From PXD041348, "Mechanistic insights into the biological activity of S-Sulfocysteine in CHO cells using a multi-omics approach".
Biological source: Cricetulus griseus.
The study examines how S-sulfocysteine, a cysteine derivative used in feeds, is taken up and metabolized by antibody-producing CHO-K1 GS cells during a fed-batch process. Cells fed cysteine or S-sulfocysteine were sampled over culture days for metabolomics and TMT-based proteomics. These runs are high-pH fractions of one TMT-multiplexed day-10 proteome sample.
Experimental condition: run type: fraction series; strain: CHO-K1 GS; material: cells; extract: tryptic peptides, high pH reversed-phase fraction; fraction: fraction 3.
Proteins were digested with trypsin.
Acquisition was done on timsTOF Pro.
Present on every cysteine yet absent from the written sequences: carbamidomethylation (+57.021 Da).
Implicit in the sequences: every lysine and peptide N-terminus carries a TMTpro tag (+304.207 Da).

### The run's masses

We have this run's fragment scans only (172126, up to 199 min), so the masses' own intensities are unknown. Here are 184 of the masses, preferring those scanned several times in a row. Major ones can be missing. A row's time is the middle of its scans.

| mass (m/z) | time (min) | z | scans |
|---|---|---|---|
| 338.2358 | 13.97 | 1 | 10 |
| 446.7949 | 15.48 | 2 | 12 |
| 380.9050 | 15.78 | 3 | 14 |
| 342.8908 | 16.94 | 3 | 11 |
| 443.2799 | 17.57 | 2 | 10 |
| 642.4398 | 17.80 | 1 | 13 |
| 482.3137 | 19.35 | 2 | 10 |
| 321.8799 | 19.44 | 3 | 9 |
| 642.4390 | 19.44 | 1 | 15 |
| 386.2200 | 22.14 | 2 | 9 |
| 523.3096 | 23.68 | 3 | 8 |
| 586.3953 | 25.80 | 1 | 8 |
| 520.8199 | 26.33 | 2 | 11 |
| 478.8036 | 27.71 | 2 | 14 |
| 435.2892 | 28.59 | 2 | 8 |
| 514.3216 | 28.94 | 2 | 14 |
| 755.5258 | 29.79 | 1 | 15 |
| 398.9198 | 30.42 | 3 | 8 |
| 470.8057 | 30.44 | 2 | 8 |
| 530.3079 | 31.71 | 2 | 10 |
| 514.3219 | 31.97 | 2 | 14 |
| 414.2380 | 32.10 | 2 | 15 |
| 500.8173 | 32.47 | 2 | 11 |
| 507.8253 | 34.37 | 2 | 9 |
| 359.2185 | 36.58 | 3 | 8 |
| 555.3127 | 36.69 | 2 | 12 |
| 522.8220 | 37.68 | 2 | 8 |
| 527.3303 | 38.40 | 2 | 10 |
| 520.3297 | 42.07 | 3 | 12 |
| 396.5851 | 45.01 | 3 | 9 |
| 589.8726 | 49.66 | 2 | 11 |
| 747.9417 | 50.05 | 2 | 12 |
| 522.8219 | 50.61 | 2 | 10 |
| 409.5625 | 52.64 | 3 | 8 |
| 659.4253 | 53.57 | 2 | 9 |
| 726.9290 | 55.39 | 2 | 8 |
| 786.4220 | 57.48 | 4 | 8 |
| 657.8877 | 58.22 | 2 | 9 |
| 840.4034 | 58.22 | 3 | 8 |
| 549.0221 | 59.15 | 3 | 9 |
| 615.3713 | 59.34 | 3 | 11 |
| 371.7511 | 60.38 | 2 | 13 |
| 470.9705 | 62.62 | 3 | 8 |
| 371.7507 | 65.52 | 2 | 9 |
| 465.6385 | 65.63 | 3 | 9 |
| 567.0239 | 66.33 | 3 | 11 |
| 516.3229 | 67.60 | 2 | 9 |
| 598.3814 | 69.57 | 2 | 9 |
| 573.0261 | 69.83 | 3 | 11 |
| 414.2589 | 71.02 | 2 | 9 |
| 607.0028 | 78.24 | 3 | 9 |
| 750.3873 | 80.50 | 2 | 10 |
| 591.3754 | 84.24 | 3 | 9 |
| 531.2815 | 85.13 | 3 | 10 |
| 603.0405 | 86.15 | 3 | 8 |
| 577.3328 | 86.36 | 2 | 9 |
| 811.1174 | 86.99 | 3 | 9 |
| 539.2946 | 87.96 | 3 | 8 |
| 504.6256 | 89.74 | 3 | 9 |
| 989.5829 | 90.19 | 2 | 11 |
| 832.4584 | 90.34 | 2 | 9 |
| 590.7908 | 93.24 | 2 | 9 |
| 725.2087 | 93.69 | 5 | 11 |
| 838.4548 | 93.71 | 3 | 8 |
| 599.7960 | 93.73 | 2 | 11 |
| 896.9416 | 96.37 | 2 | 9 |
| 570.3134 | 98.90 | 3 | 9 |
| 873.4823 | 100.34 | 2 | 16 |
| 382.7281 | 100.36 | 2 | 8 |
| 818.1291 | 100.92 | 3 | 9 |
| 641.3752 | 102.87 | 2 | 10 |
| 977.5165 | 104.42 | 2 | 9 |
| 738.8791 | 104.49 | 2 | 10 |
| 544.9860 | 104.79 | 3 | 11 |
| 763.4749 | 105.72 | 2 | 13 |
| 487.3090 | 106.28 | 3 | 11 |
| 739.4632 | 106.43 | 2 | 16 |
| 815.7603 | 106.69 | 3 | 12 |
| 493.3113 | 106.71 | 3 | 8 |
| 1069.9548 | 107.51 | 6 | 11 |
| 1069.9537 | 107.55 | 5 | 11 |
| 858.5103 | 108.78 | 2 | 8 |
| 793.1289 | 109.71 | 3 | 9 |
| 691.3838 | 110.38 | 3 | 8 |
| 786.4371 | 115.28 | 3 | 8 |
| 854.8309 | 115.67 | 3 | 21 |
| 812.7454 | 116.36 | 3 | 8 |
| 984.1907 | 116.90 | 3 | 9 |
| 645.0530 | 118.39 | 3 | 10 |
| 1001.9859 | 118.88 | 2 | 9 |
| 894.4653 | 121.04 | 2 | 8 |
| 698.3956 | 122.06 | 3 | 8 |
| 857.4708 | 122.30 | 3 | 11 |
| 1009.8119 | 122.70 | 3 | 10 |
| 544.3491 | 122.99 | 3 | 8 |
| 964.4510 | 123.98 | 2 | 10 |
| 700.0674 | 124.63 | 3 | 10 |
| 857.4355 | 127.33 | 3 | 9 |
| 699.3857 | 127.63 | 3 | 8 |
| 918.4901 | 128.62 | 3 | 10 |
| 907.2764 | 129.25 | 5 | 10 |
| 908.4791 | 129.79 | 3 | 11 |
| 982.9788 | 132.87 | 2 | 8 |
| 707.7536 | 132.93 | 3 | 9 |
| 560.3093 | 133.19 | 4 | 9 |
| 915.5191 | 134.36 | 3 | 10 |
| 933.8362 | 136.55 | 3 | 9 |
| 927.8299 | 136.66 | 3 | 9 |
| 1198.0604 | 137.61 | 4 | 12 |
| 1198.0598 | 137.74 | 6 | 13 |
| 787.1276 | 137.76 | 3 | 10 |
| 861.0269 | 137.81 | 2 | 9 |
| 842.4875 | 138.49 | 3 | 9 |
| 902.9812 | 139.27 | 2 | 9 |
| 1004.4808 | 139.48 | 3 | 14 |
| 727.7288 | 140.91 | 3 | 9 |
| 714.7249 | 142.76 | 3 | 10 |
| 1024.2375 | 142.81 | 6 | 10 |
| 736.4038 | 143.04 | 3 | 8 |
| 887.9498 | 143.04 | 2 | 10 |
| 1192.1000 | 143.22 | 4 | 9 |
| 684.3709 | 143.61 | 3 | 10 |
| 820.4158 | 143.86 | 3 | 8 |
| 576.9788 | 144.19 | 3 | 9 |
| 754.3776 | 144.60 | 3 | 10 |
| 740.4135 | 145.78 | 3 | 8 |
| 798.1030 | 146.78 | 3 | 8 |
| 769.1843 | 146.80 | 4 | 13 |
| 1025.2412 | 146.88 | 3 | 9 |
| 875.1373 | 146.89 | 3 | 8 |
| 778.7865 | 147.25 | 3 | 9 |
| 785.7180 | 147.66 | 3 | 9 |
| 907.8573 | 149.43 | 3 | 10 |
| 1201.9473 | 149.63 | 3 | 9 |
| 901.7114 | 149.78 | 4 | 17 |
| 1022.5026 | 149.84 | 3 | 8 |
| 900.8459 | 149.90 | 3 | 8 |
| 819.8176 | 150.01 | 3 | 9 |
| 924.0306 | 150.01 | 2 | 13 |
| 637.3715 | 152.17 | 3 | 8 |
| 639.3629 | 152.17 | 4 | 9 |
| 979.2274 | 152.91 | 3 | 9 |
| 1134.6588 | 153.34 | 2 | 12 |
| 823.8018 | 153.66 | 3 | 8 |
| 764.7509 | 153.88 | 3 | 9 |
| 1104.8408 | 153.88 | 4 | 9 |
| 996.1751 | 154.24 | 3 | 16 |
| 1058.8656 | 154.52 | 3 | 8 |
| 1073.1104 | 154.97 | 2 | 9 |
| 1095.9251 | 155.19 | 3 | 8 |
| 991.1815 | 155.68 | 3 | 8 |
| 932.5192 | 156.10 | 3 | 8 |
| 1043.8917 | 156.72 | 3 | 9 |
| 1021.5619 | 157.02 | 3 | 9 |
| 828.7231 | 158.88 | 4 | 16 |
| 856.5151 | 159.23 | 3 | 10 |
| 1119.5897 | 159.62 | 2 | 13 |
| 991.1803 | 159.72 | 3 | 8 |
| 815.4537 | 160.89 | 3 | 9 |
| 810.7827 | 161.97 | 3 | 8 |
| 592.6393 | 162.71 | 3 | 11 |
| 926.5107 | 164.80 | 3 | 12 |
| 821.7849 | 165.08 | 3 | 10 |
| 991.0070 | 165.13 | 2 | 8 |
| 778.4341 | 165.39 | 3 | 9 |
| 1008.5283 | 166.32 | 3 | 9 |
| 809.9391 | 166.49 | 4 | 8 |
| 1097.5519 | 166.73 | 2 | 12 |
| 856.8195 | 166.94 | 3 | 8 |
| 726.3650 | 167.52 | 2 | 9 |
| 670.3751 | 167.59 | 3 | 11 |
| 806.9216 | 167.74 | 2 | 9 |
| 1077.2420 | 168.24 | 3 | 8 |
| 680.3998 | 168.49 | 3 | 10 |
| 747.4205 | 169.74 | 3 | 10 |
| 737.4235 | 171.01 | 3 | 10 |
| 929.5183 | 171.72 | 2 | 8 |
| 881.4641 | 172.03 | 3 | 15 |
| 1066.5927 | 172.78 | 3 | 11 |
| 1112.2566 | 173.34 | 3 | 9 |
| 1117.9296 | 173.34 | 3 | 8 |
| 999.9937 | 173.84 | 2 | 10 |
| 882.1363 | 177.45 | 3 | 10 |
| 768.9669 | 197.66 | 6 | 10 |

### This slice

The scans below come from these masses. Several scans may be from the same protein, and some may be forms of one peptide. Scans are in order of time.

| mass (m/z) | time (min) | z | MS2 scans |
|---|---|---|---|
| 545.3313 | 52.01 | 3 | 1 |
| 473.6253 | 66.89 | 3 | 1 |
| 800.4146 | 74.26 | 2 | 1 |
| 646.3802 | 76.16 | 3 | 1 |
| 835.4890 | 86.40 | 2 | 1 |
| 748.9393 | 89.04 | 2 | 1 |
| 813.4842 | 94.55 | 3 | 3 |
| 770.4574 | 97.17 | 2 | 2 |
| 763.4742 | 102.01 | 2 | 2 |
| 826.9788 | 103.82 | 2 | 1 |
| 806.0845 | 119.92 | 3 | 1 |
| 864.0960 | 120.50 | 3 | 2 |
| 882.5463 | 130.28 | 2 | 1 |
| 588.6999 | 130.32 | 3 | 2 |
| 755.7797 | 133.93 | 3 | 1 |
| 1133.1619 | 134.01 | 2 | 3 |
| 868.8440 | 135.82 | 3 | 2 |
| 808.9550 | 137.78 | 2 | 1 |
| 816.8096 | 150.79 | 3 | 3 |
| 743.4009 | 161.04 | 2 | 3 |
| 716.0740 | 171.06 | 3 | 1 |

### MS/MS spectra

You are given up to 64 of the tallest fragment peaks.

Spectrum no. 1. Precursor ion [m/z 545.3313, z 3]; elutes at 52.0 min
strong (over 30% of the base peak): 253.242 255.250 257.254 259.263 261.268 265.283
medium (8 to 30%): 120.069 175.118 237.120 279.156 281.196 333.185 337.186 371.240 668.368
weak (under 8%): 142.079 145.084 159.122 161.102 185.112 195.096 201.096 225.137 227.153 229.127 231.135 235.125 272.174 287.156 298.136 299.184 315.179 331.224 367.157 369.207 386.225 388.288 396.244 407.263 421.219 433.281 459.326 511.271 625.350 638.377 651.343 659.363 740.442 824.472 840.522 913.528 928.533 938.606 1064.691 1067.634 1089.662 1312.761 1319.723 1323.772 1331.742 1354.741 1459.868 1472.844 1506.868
Hits: {"QTKPAEVPR": "90%"}
From: Protein RRP5 homolog (Pdcd11, A0A061IFF9)
Ion assignments:
- 175.118: y1
- 272.174: y2
- 371.240: y3
- 433.281: b1
- 651.343: y6-NH3
- 668.368: y6
- 1459.868: b8

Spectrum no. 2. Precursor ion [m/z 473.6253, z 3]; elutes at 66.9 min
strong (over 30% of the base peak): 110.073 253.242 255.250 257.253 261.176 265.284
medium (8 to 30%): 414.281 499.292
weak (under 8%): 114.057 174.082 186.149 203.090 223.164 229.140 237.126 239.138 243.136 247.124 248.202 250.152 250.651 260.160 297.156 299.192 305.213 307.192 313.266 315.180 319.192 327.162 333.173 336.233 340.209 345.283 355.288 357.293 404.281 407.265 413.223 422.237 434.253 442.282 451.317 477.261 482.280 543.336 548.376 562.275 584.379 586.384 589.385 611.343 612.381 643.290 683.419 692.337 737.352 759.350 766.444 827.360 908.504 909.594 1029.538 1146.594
Hits: {"HGLAIGDK": "90%"}
From: Protein RRP5 homolog (Pdcd11, A0A061IFF9)
Ion assignments:
- 110.073: immonium H
- 250.152: b2 2+
- 305.213: cleaved tag
- 414.281: a1
- 442.282: b1
- 451.317: y1
- 499.292: b2
- 584.379: a3
- 612.381: b3
- 683.419: b4

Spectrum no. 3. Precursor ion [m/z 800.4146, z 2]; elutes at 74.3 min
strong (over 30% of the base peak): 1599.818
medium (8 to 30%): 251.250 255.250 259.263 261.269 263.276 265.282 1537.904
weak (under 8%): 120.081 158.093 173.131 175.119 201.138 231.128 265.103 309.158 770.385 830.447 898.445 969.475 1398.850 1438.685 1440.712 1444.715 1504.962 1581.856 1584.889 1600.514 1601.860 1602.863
Hits: {"CGTFGAASLQQR": "90%"}
From: Dynein axonemal assembly factor 10 (Dnaaf10, G3HEG2)
Ion assignments:
- 120.081: immonium F
- 158.093: y1-NH3
- 175.119: y1
- 770.385: b4
- 830.447: y8
- 898.445: b6
- 969.475: b7
- 1599.818: p

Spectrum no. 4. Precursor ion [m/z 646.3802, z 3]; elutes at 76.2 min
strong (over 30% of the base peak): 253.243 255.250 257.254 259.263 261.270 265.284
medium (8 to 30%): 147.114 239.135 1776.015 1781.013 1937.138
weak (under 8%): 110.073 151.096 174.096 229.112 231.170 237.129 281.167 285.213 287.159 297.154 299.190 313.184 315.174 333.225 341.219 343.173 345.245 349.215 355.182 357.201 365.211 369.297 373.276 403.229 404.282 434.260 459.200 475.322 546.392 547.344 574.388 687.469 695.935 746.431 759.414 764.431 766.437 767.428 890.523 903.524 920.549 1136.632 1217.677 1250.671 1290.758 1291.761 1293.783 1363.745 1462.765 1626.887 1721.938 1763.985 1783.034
Hits: {"VAVLNSEPSKER": "90%"}
From: Protein RRP5 homolog (Pdcd11, A0A061IFF9)
Ion assignments:
- 404.282: b1
- 475.322: b2
- 546.392: a3
- 574.388: b3
- 687.469: b4
- 767.428: y11 2+
- 903.524: y5-NH3
- 920.549: y5
- 1136.632: y7
- 1250.671: y8
- 1363.745: y9
- 1937.138: p

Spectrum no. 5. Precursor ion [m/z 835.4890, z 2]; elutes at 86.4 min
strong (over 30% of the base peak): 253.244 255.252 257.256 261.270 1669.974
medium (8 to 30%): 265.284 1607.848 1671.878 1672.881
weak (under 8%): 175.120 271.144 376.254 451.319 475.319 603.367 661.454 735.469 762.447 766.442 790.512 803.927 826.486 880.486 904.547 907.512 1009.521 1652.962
Hits: {"AVQYNEPLK": "90%"}
From: Protein RRP5 homolog (Pdcd11, A0A061IFF9)
Ion assignments:
- 376.254: b1
- 451.319: y1
- 475.319: b2
- 603.367: b3
- 661.454: y3
- 766.442: b4
- 790.512: y4
- 826.486: p-H2O 2+
- 880.486: b5
- 904.547: y5
- 1009.521: b6
- 1669.974: p

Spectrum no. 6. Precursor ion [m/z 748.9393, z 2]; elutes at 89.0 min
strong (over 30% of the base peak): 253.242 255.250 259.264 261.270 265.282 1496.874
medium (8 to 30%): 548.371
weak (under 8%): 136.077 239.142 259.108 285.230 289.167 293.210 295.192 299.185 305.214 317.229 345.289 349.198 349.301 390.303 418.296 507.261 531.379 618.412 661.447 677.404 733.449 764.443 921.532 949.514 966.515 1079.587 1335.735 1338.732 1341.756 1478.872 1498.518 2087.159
Hits: {"LLSDSEPK": "90%"}
From: Protein RRP5 homolog (Pdcd11, A0A061IFF9)
Ion assignments:
- 305.214: cleaved tag
- 390.303: a1
- 418.296: b1
- 531.379: b2
- 548.371: y2
- 618.412: b3
- 677.404: y3
- 733.449: b4
- 764.443: y4
- 949.514: b6
- 966.515: y6
- 1079.587: y7
- 1496.874: p

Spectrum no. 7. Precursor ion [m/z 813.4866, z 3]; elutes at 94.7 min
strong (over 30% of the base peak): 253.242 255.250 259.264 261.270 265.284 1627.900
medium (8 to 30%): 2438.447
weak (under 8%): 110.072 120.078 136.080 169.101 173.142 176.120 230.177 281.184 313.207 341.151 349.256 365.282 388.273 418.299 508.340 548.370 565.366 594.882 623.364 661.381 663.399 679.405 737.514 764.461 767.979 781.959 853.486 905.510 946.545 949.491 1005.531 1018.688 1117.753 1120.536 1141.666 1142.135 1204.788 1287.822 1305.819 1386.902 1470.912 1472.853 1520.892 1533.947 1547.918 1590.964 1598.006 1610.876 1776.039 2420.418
Hits: {"KPALVSTVEGGQDPK": "90%"}
From: Protein RRP5 homolog (Pdcd11, A0A061IFF9)
Ion assignments:
- 548.370: y2
- 663.399: y3
- 737.514: b1
- 1018.688: b4
- 1117.753: b5
- 1204.788: b6
- 1287.822: b7-H2O
- 1305.819: b7
- 1386.902: b8-H2O
- 1533.947: b9
- 1590.964: b10
- 1776.039: b12
- 2438.447: p

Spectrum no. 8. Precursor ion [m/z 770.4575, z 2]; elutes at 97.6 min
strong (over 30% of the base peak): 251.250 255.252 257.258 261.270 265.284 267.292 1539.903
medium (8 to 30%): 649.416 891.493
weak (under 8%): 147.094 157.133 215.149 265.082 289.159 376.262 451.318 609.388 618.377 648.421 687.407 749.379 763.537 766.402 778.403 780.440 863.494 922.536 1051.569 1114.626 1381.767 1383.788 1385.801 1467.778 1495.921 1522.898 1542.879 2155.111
Hits: {"ALECLPTK": "90%"}
From: Protein RRP5 homolog (Pdcd11, A0A061IFF9)
Ion assignments:
- 451.318: y1
- 618.377: b3
- 649.416: y3
- 778.403: b4
- 863.494: a5
- 891.493: b5
- 922.536: y5
- 1051.569: y6
- 1539.903: p

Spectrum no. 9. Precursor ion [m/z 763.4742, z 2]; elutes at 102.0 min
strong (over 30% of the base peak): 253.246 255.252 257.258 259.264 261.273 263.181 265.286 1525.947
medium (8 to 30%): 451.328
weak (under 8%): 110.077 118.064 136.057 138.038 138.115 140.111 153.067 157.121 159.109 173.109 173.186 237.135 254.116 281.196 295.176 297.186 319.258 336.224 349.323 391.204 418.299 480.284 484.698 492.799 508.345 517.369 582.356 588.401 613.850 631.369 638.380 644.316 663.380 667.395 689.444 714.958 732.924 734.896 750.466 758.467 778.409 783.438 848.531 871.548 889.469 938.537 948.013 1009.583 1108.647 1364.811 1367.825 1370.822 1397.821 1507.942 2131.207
Hits: {"LVATSLEGK": "90%"}
From: Dynein axonemal assembly factor 10 (Dnaaf10, G3HEG2)
Ion assignments:
- 418.299: b1
- 451.328: y1
- 508.345: y2
- 517.369: b2
- 588.401: b3
- 689.444: b4
- 750.466: y4
- 758.467: b5-H2O
- 871.548: b6-H2O
- 938.537: y6
- 1009.583: y7
- 1108.647: y8
- 1525.947: p

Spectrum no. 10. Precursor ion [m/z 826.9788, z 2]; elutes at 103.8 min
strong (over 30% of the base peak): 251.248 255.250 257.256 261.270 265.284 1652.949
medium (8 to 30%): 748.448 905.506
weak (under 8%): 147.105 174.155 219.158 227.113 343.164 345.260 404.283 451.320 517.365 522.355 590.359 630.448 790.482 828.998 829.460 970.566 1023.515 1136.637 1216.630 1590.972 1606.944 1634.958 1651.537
Hits: {"VLLCDPEAK": "90%"}
From: Protein RRP5 homolog (Pdcd11, A0A061IFF9)
Ion assignments:
- 404.283: b1
- 451.320: y1
- 517.365: b2
- 522.355: y2
- 630.448: b3
- 748.448: y4
- 790.482: b4
- 905.506: b5
- 1023.515: y6
- 1652.949: p

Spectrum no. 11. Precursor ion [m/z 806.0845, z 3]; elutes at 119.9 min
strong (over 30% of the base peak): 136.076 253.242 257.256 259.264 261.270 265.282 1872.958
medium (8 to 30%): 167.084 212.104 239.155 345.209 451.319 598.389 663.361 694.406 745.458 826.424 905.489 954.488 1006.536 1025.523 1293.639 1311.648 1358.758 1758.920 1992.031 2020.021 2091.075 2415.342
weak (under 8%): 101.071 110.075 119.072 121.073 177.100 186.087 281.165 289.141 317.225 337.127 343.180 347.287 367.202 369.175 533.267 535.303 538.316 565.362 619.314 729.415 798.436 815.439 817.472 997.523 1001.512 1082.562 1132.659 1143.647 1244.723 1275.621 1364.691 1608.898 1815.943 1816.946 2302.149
Hits: {"TEQYQAGQTVTCFFK": "99%"}
From: Protein RRP5 homolog (Pdcd11, A0A061IFF9)
Ion assignments:
- 101.071: immonium Q
- 136.076: immonium Y
- 451.319: y1
- 535.303: b2
- 598.389: y2
- 663.361: b3
- 745.458: y3
- 798.436: a4
- 826.424: b4
- 905.489: y4
- 954.488: b5
- 997.523: a6
- 1006.536: y5
- 1025.523: b6
- 1293.639: b9-H2O
- 1311.648: b9
Probably mixed in: YGKDATNVGDEGGFAPNILENK [z=4] - y2 565.362, y3 694.406, b7 1358.758, b11 1758.920, b12 1815.943, b13 1872.958, b14 2020.021, b15 2091.075, b17 2302.149

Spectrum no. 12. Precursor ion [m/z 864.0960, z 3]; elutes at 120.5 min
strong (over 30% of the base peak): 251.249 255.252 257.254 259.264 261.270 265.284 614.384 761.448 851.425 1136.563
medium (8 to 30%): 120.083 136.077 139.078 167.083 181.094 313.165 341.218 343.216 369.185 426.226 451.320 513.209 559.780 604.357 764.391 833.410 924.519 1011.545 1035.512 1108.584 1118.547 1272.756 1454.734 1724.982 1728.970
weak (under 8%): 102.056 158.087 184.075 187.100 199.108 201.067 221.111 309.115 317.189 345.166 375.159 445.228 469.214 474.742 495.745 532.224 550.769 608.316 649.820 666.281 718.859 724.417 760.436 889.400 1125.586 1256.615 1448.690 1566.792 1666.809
Hits: {"GLECSPSTPTMNSYFYK": "99%"}
From: Protein VAC14 homolog (I79_007409, G3HAF8)
Ion assignments:
- 102.056: immonium E
- 120.083: immonium F
- 136.077: immonium Y
- 451.320: y1
- 604.357: b3
- 614.384: y2
- 718.859: y9-H2O 2+
- 761.448: y3
- 764.391: b4
- 833.410: b5-H2O
- 851.425: b5
- 924.519: y4
- 1011.545: y5
- 1035.512: b7
- 1118.547: b8-H2O
- 1125.586: y6
- 1136.563: b8
- 1256.615: y7
- 1454.734: y9

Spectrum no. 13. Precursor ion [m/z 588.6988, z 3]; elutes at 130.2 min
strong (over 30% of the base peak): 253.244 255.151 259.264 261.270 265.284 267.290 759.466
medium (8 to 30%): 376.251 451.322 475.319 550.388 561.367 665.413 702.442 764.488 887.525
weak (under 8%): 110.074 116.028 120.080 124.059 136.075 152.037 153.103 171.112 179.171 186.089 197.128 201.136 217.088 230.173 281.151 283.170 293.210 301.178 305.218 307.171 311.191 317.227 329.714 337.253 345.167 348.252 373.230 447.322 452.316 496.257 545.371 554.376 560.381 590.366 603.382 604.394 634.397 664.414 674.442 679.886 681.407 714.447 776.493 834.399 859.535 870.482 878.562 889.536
Hits: {"AVNIGQLVDVK": "99%"}
From: Protein RRP5 homolog (Pdcd11, A0A061IFF9)
Ion assignments:
- 348.252: a1
- 376.251: b1
- 447.322: a2
- 451.322: y1
- 475.319: b2
- 550.388: y2
- 561.367: a3
- 665.413: y3
- 702.442: b4
- 759.466: b5
- 764.488: y4
- 859.535: a6
- 887.525: b6

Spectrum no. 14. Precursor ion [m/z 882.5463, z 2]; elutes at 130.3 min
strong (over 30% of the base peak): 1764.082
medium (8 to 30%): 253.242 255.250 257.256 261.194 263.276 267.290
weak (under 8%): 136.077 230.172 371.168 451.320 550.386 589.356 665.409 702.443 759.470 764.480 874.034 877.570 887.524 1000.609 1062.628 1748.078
The same neutral mass as scan 13, at another charge and at about the same time. Recurring here: scan 13's b4, b5, b6, y1, y2, y3 and y4.
Hits: {"AVNIGQLVDVK": "90%"}
From: Protein RRP5 homolog (Pdcd11, A0A061IFF9)
Ion assignments:
- 451.320: y1
- 550.386: y2
- 589.356: b3
- 665.409: y3
- 702.443: b4
- 759.470: b5
- 764.480: y4
- 874.034: p-NH3 2+
- 877.570: y5
- 887.524: b6
- 1000.609: b7
- 1062.628: y7
- 1764.082: p

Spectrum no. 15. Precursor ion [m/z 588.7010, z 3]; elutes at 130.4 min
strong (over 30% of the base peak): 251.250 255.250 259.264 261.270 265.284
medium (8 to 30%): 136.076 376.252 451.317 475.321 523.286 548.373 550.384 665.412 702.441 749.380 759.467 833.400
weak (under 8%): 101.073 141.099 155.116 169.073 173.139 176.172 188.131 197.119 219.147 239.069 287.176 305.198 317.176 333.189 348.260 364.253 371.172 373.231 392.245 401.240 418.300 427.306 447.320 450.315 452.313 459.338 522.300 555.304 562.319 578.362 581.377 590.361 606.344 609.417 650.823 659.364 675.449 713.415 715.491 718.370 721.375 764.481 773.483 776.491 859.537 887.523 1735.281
The same neutral mass as scan 14, in a different charge state and at about the same time. Shared peaks include scan 14's b4, b5, b6, y1, y2, y3 and y4.
Hits: {"AVNIGQLVDVK": "90%"}
From: Protein RRP5 homolog (Pdcd11, A0A061IFF9)
Ion assignments:
- 348.260: a1
- 376.252: b1
- 447.320: a2
- 451.317: y1
- 475.321: b2
- 550.384: y2
- 665.412: y3
- 702.441: b4
- 759.467: b5
- 764.481: y4
- 887.523: b6

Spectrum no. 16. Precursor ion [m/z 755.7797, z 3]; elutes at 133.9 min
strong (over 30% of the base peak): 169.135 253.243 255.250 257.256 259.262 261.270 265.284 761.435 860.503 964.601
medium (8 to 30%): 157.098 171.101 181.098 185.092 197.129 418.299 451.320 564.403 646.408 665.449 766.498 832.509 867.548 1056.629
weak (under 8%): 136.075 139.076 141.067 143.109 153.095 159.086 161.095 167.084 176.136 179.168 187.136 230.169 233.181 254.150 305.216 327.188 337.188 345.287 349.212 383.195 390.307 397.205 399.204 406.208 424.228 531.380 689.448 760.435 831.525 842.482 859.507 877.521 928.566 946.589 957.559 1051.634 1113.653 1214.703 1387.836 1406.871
Hits: {"ILDDVPVGTSPTTTLK": "99%"}
From: Protein RRP5 homolog (Pdcd11, A0A061IFF9)
Ion assignments:
- 254.150: int(PVG)
- 305.216: cleaved tag
- 390.307: a1
- 418.299: b1
- 451.320: y1
- 531.380: b2
- 564.403: y2
- 646.408: b3
- 665.449: y3
- 761.435: b4
- 766.498: y4
- 832.509: a5
- 842.482: b5-H2O
- 860.503: b5
- 867.548: y5
- 946.589: y6-H2O
- 957.559: b6
- 964.601: y6
- 1051.634: y7
- 1056.629: b7
- 1113.653: b8
- 1214.703: b9

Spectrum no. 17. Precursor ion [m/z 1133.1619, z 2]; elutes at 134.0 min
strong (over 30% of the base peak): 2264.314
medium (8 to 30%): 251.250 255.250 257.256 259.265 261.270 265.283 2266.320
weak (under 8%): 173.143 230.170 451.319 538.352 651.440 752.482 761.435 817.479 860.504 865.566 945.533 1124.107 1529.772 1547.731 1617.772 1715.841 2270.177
The same neutral mass as scan 16, in a different charge state and at about the same time. Recurring here: that scan's b4, b5 and y1.
Hits: {"ILDDVPVGTSPTTTLK": "60%"}
From: Protein RRP5 homolog (Pdcd11, A0A061IFF9), if the peptide is right
Ion assignments:
- 451.319: y1
- 761.435: b4
- 860.504: b5

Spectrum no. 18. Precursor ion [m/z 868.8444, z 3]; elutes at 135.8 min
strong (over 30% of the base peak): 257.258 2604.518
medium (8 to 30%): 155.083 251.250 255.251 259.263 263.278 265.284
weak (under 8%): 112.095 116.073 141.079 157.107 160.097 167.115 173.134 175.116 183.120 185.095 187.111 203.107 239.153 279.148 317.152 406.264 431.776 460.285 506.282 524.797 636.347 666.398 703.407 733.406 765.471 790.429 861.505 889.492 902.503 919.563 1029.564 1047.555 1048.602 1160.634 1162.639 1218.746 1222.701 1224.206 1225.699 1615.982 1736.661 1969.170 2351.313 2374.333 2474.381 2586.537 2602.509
Hits: {"TTEPGVTGLILAVEGPASKR": "90%"}
From: Protein RRP5 homolog (Pdcd11, A0A061IFF9)
Ion assignments:
- 157.107: y1-H2O
- 175.116: y1
- 406.264: b1
- 431.776: y5 2+
- 460.285: y6 2+
- 524.797: y7 2+
- 636.347: b3
- 666.398: y10 2+
- 733.406: b4
- 790.429: b5
- 889.492: b6
- 919.563: y6
- 1029.564: b8-H2O
- 1047.555: b8
- 1048.602: y7
- 1160.634: b9
- 1969.170: y17
- 2604.518: p

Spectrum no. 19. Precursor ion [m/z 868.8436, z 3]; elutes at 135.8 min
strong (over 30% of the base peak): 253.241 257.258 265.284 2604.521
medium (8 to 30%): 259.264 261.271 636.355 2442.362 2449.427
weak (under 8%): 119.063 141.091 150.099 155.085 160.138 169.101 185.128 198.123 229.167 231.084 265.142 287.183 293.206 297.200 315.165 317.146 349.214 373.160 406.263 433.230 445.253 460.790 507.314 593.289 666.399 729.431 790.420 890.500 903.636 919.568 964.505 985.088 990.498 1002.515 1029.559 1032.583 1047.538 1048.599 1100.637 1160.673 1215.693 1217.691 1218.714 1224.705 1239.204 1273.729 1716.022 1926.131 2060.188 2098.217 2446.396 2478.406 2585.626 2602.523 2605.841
Same precursor as scan 18 and at about the same time. Shared peaks include scan 18's b1, b3, b5, y6, y7 and y10 2+.
Hits: {"TTEPGVTGLILAVEGPASKR": "90%"}
From: Protein RRP5 homolog (Pdcd11, A0A061IFF9)
Ion assignments:
- 406.263: b1
- 507.314: b2
- 636.355: b3
- 666.399: y10 2+
- 790.420: b5
- 919.568: y6
- 985.088: y17 2+
- 1029.559: b8-H2O
- 1048.599: y7
- 1215.693: b19 2+
- 1218.714: y9
- 1273.729: b10
- 1716.022: y14
- 2098.217: y18
- 2604.521: p

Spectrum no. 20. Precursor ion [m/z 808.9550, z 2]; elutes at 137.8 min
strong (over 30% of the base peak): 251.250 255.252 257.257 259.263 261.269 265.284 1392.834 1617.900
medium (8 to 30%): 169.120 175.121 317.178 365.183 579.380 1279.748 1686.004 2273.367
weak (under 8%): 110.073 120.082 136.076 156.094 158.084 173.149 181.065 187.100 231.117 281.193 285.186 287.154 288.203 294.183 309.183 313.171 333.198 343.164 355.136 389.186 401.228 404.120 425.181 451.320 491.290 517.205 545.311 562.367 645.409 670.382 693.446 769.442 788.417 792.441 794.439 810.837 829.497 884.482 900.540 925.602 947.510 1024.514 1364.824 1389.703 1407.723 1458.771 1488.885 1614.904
Hits: {"WLEVDVAPDIR": "90%"}
From: Protein RRP5 homolog (Pdcd11, A0A061IFF9)
Ion assignments:
- 175.121: y1
- 288.203: y2
- 491.290: b1
- 670.382: y6
- 884.482: y8
- 947.510: b5

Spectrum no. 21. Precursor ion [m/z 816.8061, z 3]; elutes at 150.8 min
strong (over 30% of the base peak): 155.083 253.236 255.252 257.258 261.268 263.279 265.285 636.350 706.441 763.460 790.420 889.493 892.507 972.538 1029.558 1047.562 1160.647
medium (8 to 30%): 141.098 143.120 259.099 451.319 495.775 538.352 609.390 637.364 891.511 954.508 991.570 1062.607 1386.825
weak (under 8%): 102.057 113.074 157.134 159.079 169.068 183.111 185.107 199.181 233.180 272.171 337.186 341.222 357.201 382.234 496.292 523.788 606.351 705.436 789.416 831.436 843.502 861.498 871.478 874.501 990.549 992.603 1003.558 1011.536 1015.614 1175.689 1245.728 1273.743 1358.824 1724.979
Against scan 19, the neutral mass is about 156.11 Da lighter. Shared peaks include scan 19's b3, b5 and b10. Moved by the same mass: scan 19's y6 to 763.460 (y5 here), y7 to 892.507 (y6 here), y9 to 1062.607 (y8 here).
Hits: {"TTEPGVTGLILAVEGPASK": "99%"}
From: Protein RRP5 homolog (Pdcd11, A0A061IFF9)
Ion assignments:
- 155.083: int(PG)
- 382.234: y5 2+
- 451.319: y1
- 496.292: y7 2+
- 538.352: y2
- 609.390: y3
- 636.350: b3
- 706.441: y4
- 763.460: y5
- 790.420: b5
- 861.498: a6
- 871.478: b6-H2O
- 874.501: y6-H2O
- 889.493: b6
- 892.507: y6
- 972.538: b7-H2O
- 990.549: b7
- 991.570: y7
- 1029.558: b8-H2O
- 1047.562: b8
- 1062.607: y8
- 1160.647: b9
- 1175.689: y9
- 1245.728: a10
- 1273.743: b10
- 1358.824: a11
- 1386.825: b11
- 1724.979: b15-H2O

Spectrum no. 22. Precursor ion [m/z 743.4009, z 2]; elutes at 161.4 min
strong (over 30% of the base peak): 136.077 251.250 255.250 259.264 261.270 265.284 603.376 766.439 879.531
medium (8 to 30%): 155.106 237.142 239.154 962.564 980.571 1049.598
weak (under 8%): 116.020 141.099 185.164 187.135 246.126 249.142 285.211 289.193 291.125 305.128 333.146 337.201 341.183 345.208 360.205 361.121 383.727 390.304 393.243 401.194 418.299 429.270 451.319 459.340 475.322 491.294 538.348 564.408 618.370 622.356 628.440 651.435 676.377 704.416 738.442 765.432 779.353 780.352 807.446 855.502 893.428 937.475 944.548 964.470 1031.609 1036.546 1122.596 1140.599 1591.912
Hits: {"IGQYLTCLVD": "99%"}
From: Protein RRP5 homolog (Pdcd11, A0A061IFF9)
Ion assignments:
- 136.077: immonium Y
- 390.304: a1
- 418.299: b1
- 475.322: b2
- 603.376: b3
- 738.442: a4
- 766.439: b4
- 879.531: b5
- 962.564: b6-H2O
- 980.571: b6
- 1122.596: b7-H2O
- 1140.599: b7

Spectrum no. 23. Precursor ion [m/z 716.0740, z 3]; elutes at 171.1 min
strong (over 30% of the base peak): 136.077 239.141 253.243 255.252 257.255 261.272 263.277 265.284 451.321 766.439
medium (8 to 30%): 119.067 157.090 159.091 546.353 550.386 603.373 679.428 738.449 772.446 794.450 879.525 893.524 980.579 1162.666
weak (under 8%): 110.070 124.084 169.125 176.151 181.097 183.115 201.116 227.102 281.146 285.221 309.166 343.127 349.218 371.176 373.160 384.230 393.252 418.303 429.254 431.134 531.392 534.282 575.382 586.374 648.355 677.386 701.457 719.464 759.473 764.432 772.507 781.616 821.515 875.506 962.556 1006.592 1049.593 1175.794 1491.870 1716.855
Against scan 22, the neutral mass is about 660.41 Da heavier. Shared peaks include that scan's b1, b3, b4, b5 and b6.
Hits: {"IGQYLTCLVDEVK": "99%"}
From: Protein RRP5 homolog (Pdcd11, A0A061IFF9)
Ion assignments:
- 136.077: immonium Y
- 418.303: b1
- 451.321: y1
- 550.386: y2
- 575.382: a3
- 603.373: b3
- 679.428: y3
- 738.449: a4
- 766.439: b4
- 794.450: y4
- 875.506: y5-H2O
- 879.525: b5
- 893.524: y5
- 962.556: b6-H2O
- 980.579: b6
- 1006.592: y6

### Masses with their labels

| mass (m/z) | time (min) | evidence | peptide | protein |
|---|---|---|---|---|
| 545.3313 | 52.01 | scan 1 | QTKPAEVPR | Pdcd11 |
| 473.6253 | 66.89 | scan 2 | HGLAIGDK | Pdcd11 |
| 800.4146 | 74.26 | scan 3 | CGTFGAASLQQR | Dnaaf10 |
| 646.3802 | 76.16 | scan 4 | VAVLNSEPSKER | Pdcd11 |
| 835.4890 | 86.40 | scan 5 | AVQYNEPLK | Pdcd11 |
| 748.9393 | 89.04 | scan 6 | LLSDSEPK | Pdcd11 |
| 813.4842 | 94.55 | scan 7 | KPALVSTVEGGQDPK | Pdcd11 |
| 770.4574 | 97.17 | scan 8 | ALECLPTK | Pdcd11 |
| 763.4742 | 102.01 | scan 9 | LVATSLEGK | Dnaaf10 |
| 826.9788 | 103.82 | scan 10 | VLLCDPEAK | Pdcd11 |
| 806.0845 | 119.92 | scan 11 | TEQYQAGQTVTCFFK | Pdcd11 |
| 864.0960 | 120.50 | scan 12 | GLECSPSTPTMNSYFYK | Protein VAC14 homolog (G3HAF8) |
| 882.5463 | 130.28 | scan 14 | AVNIGQLVDVK | Pdcd11 |
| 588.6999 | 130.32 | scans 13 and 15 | AVNIGQLVDVK | Pdcd11 |
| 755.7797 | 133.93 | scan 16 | ILDDVPVGTSPTTTLK | Pdcd11 |
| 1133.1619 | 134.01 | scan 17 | ILDDVPVGTSPTTTLK (uncertain) | Pdcd11, if the peptide is right |
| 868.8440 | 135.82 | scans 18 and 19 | TTEPGVTGLILAVEGPASKR | Pdcd11 |
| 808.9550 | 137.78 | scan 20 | WLEVDVAPDIR | Pdcd11 |
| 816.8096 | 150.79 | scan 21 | TTEPGVTGLILAVEGPASK | Pdcd11 |
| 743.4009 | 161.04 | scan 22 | IGQYLTCLVD | Pdcd11 |
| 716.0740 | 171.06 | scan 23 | IGQYLTCLVDEVK | Pdcd11 |

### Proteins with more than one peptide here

- Scans 1, 2, 4, 5, 6, 7, 8, 10, 11, 13, 14, 15, 16, 18, 19, 20, 21, 22 and 23: 16 peptides of Protein RRP5 homolog (Pdcd11, A0A061IFF9). These scans cover residues 235-247, 507-515, 594-605, 612-619, 632-642, 707-721, 981-1000, 1032-1039, 1069-1084, 1145-1159, 1167-1177, 1521-1529, 1683-1691 and 1750-1757 of its 1870 residues. Scan 17 may belong here too.
- Scans 3 and 9: 2 peptides of Dynein axonemal assembly factor 10 (Dnaaf10, G3HEG2). These scans cover residues 70-81 and 227-235 of its 357 residues.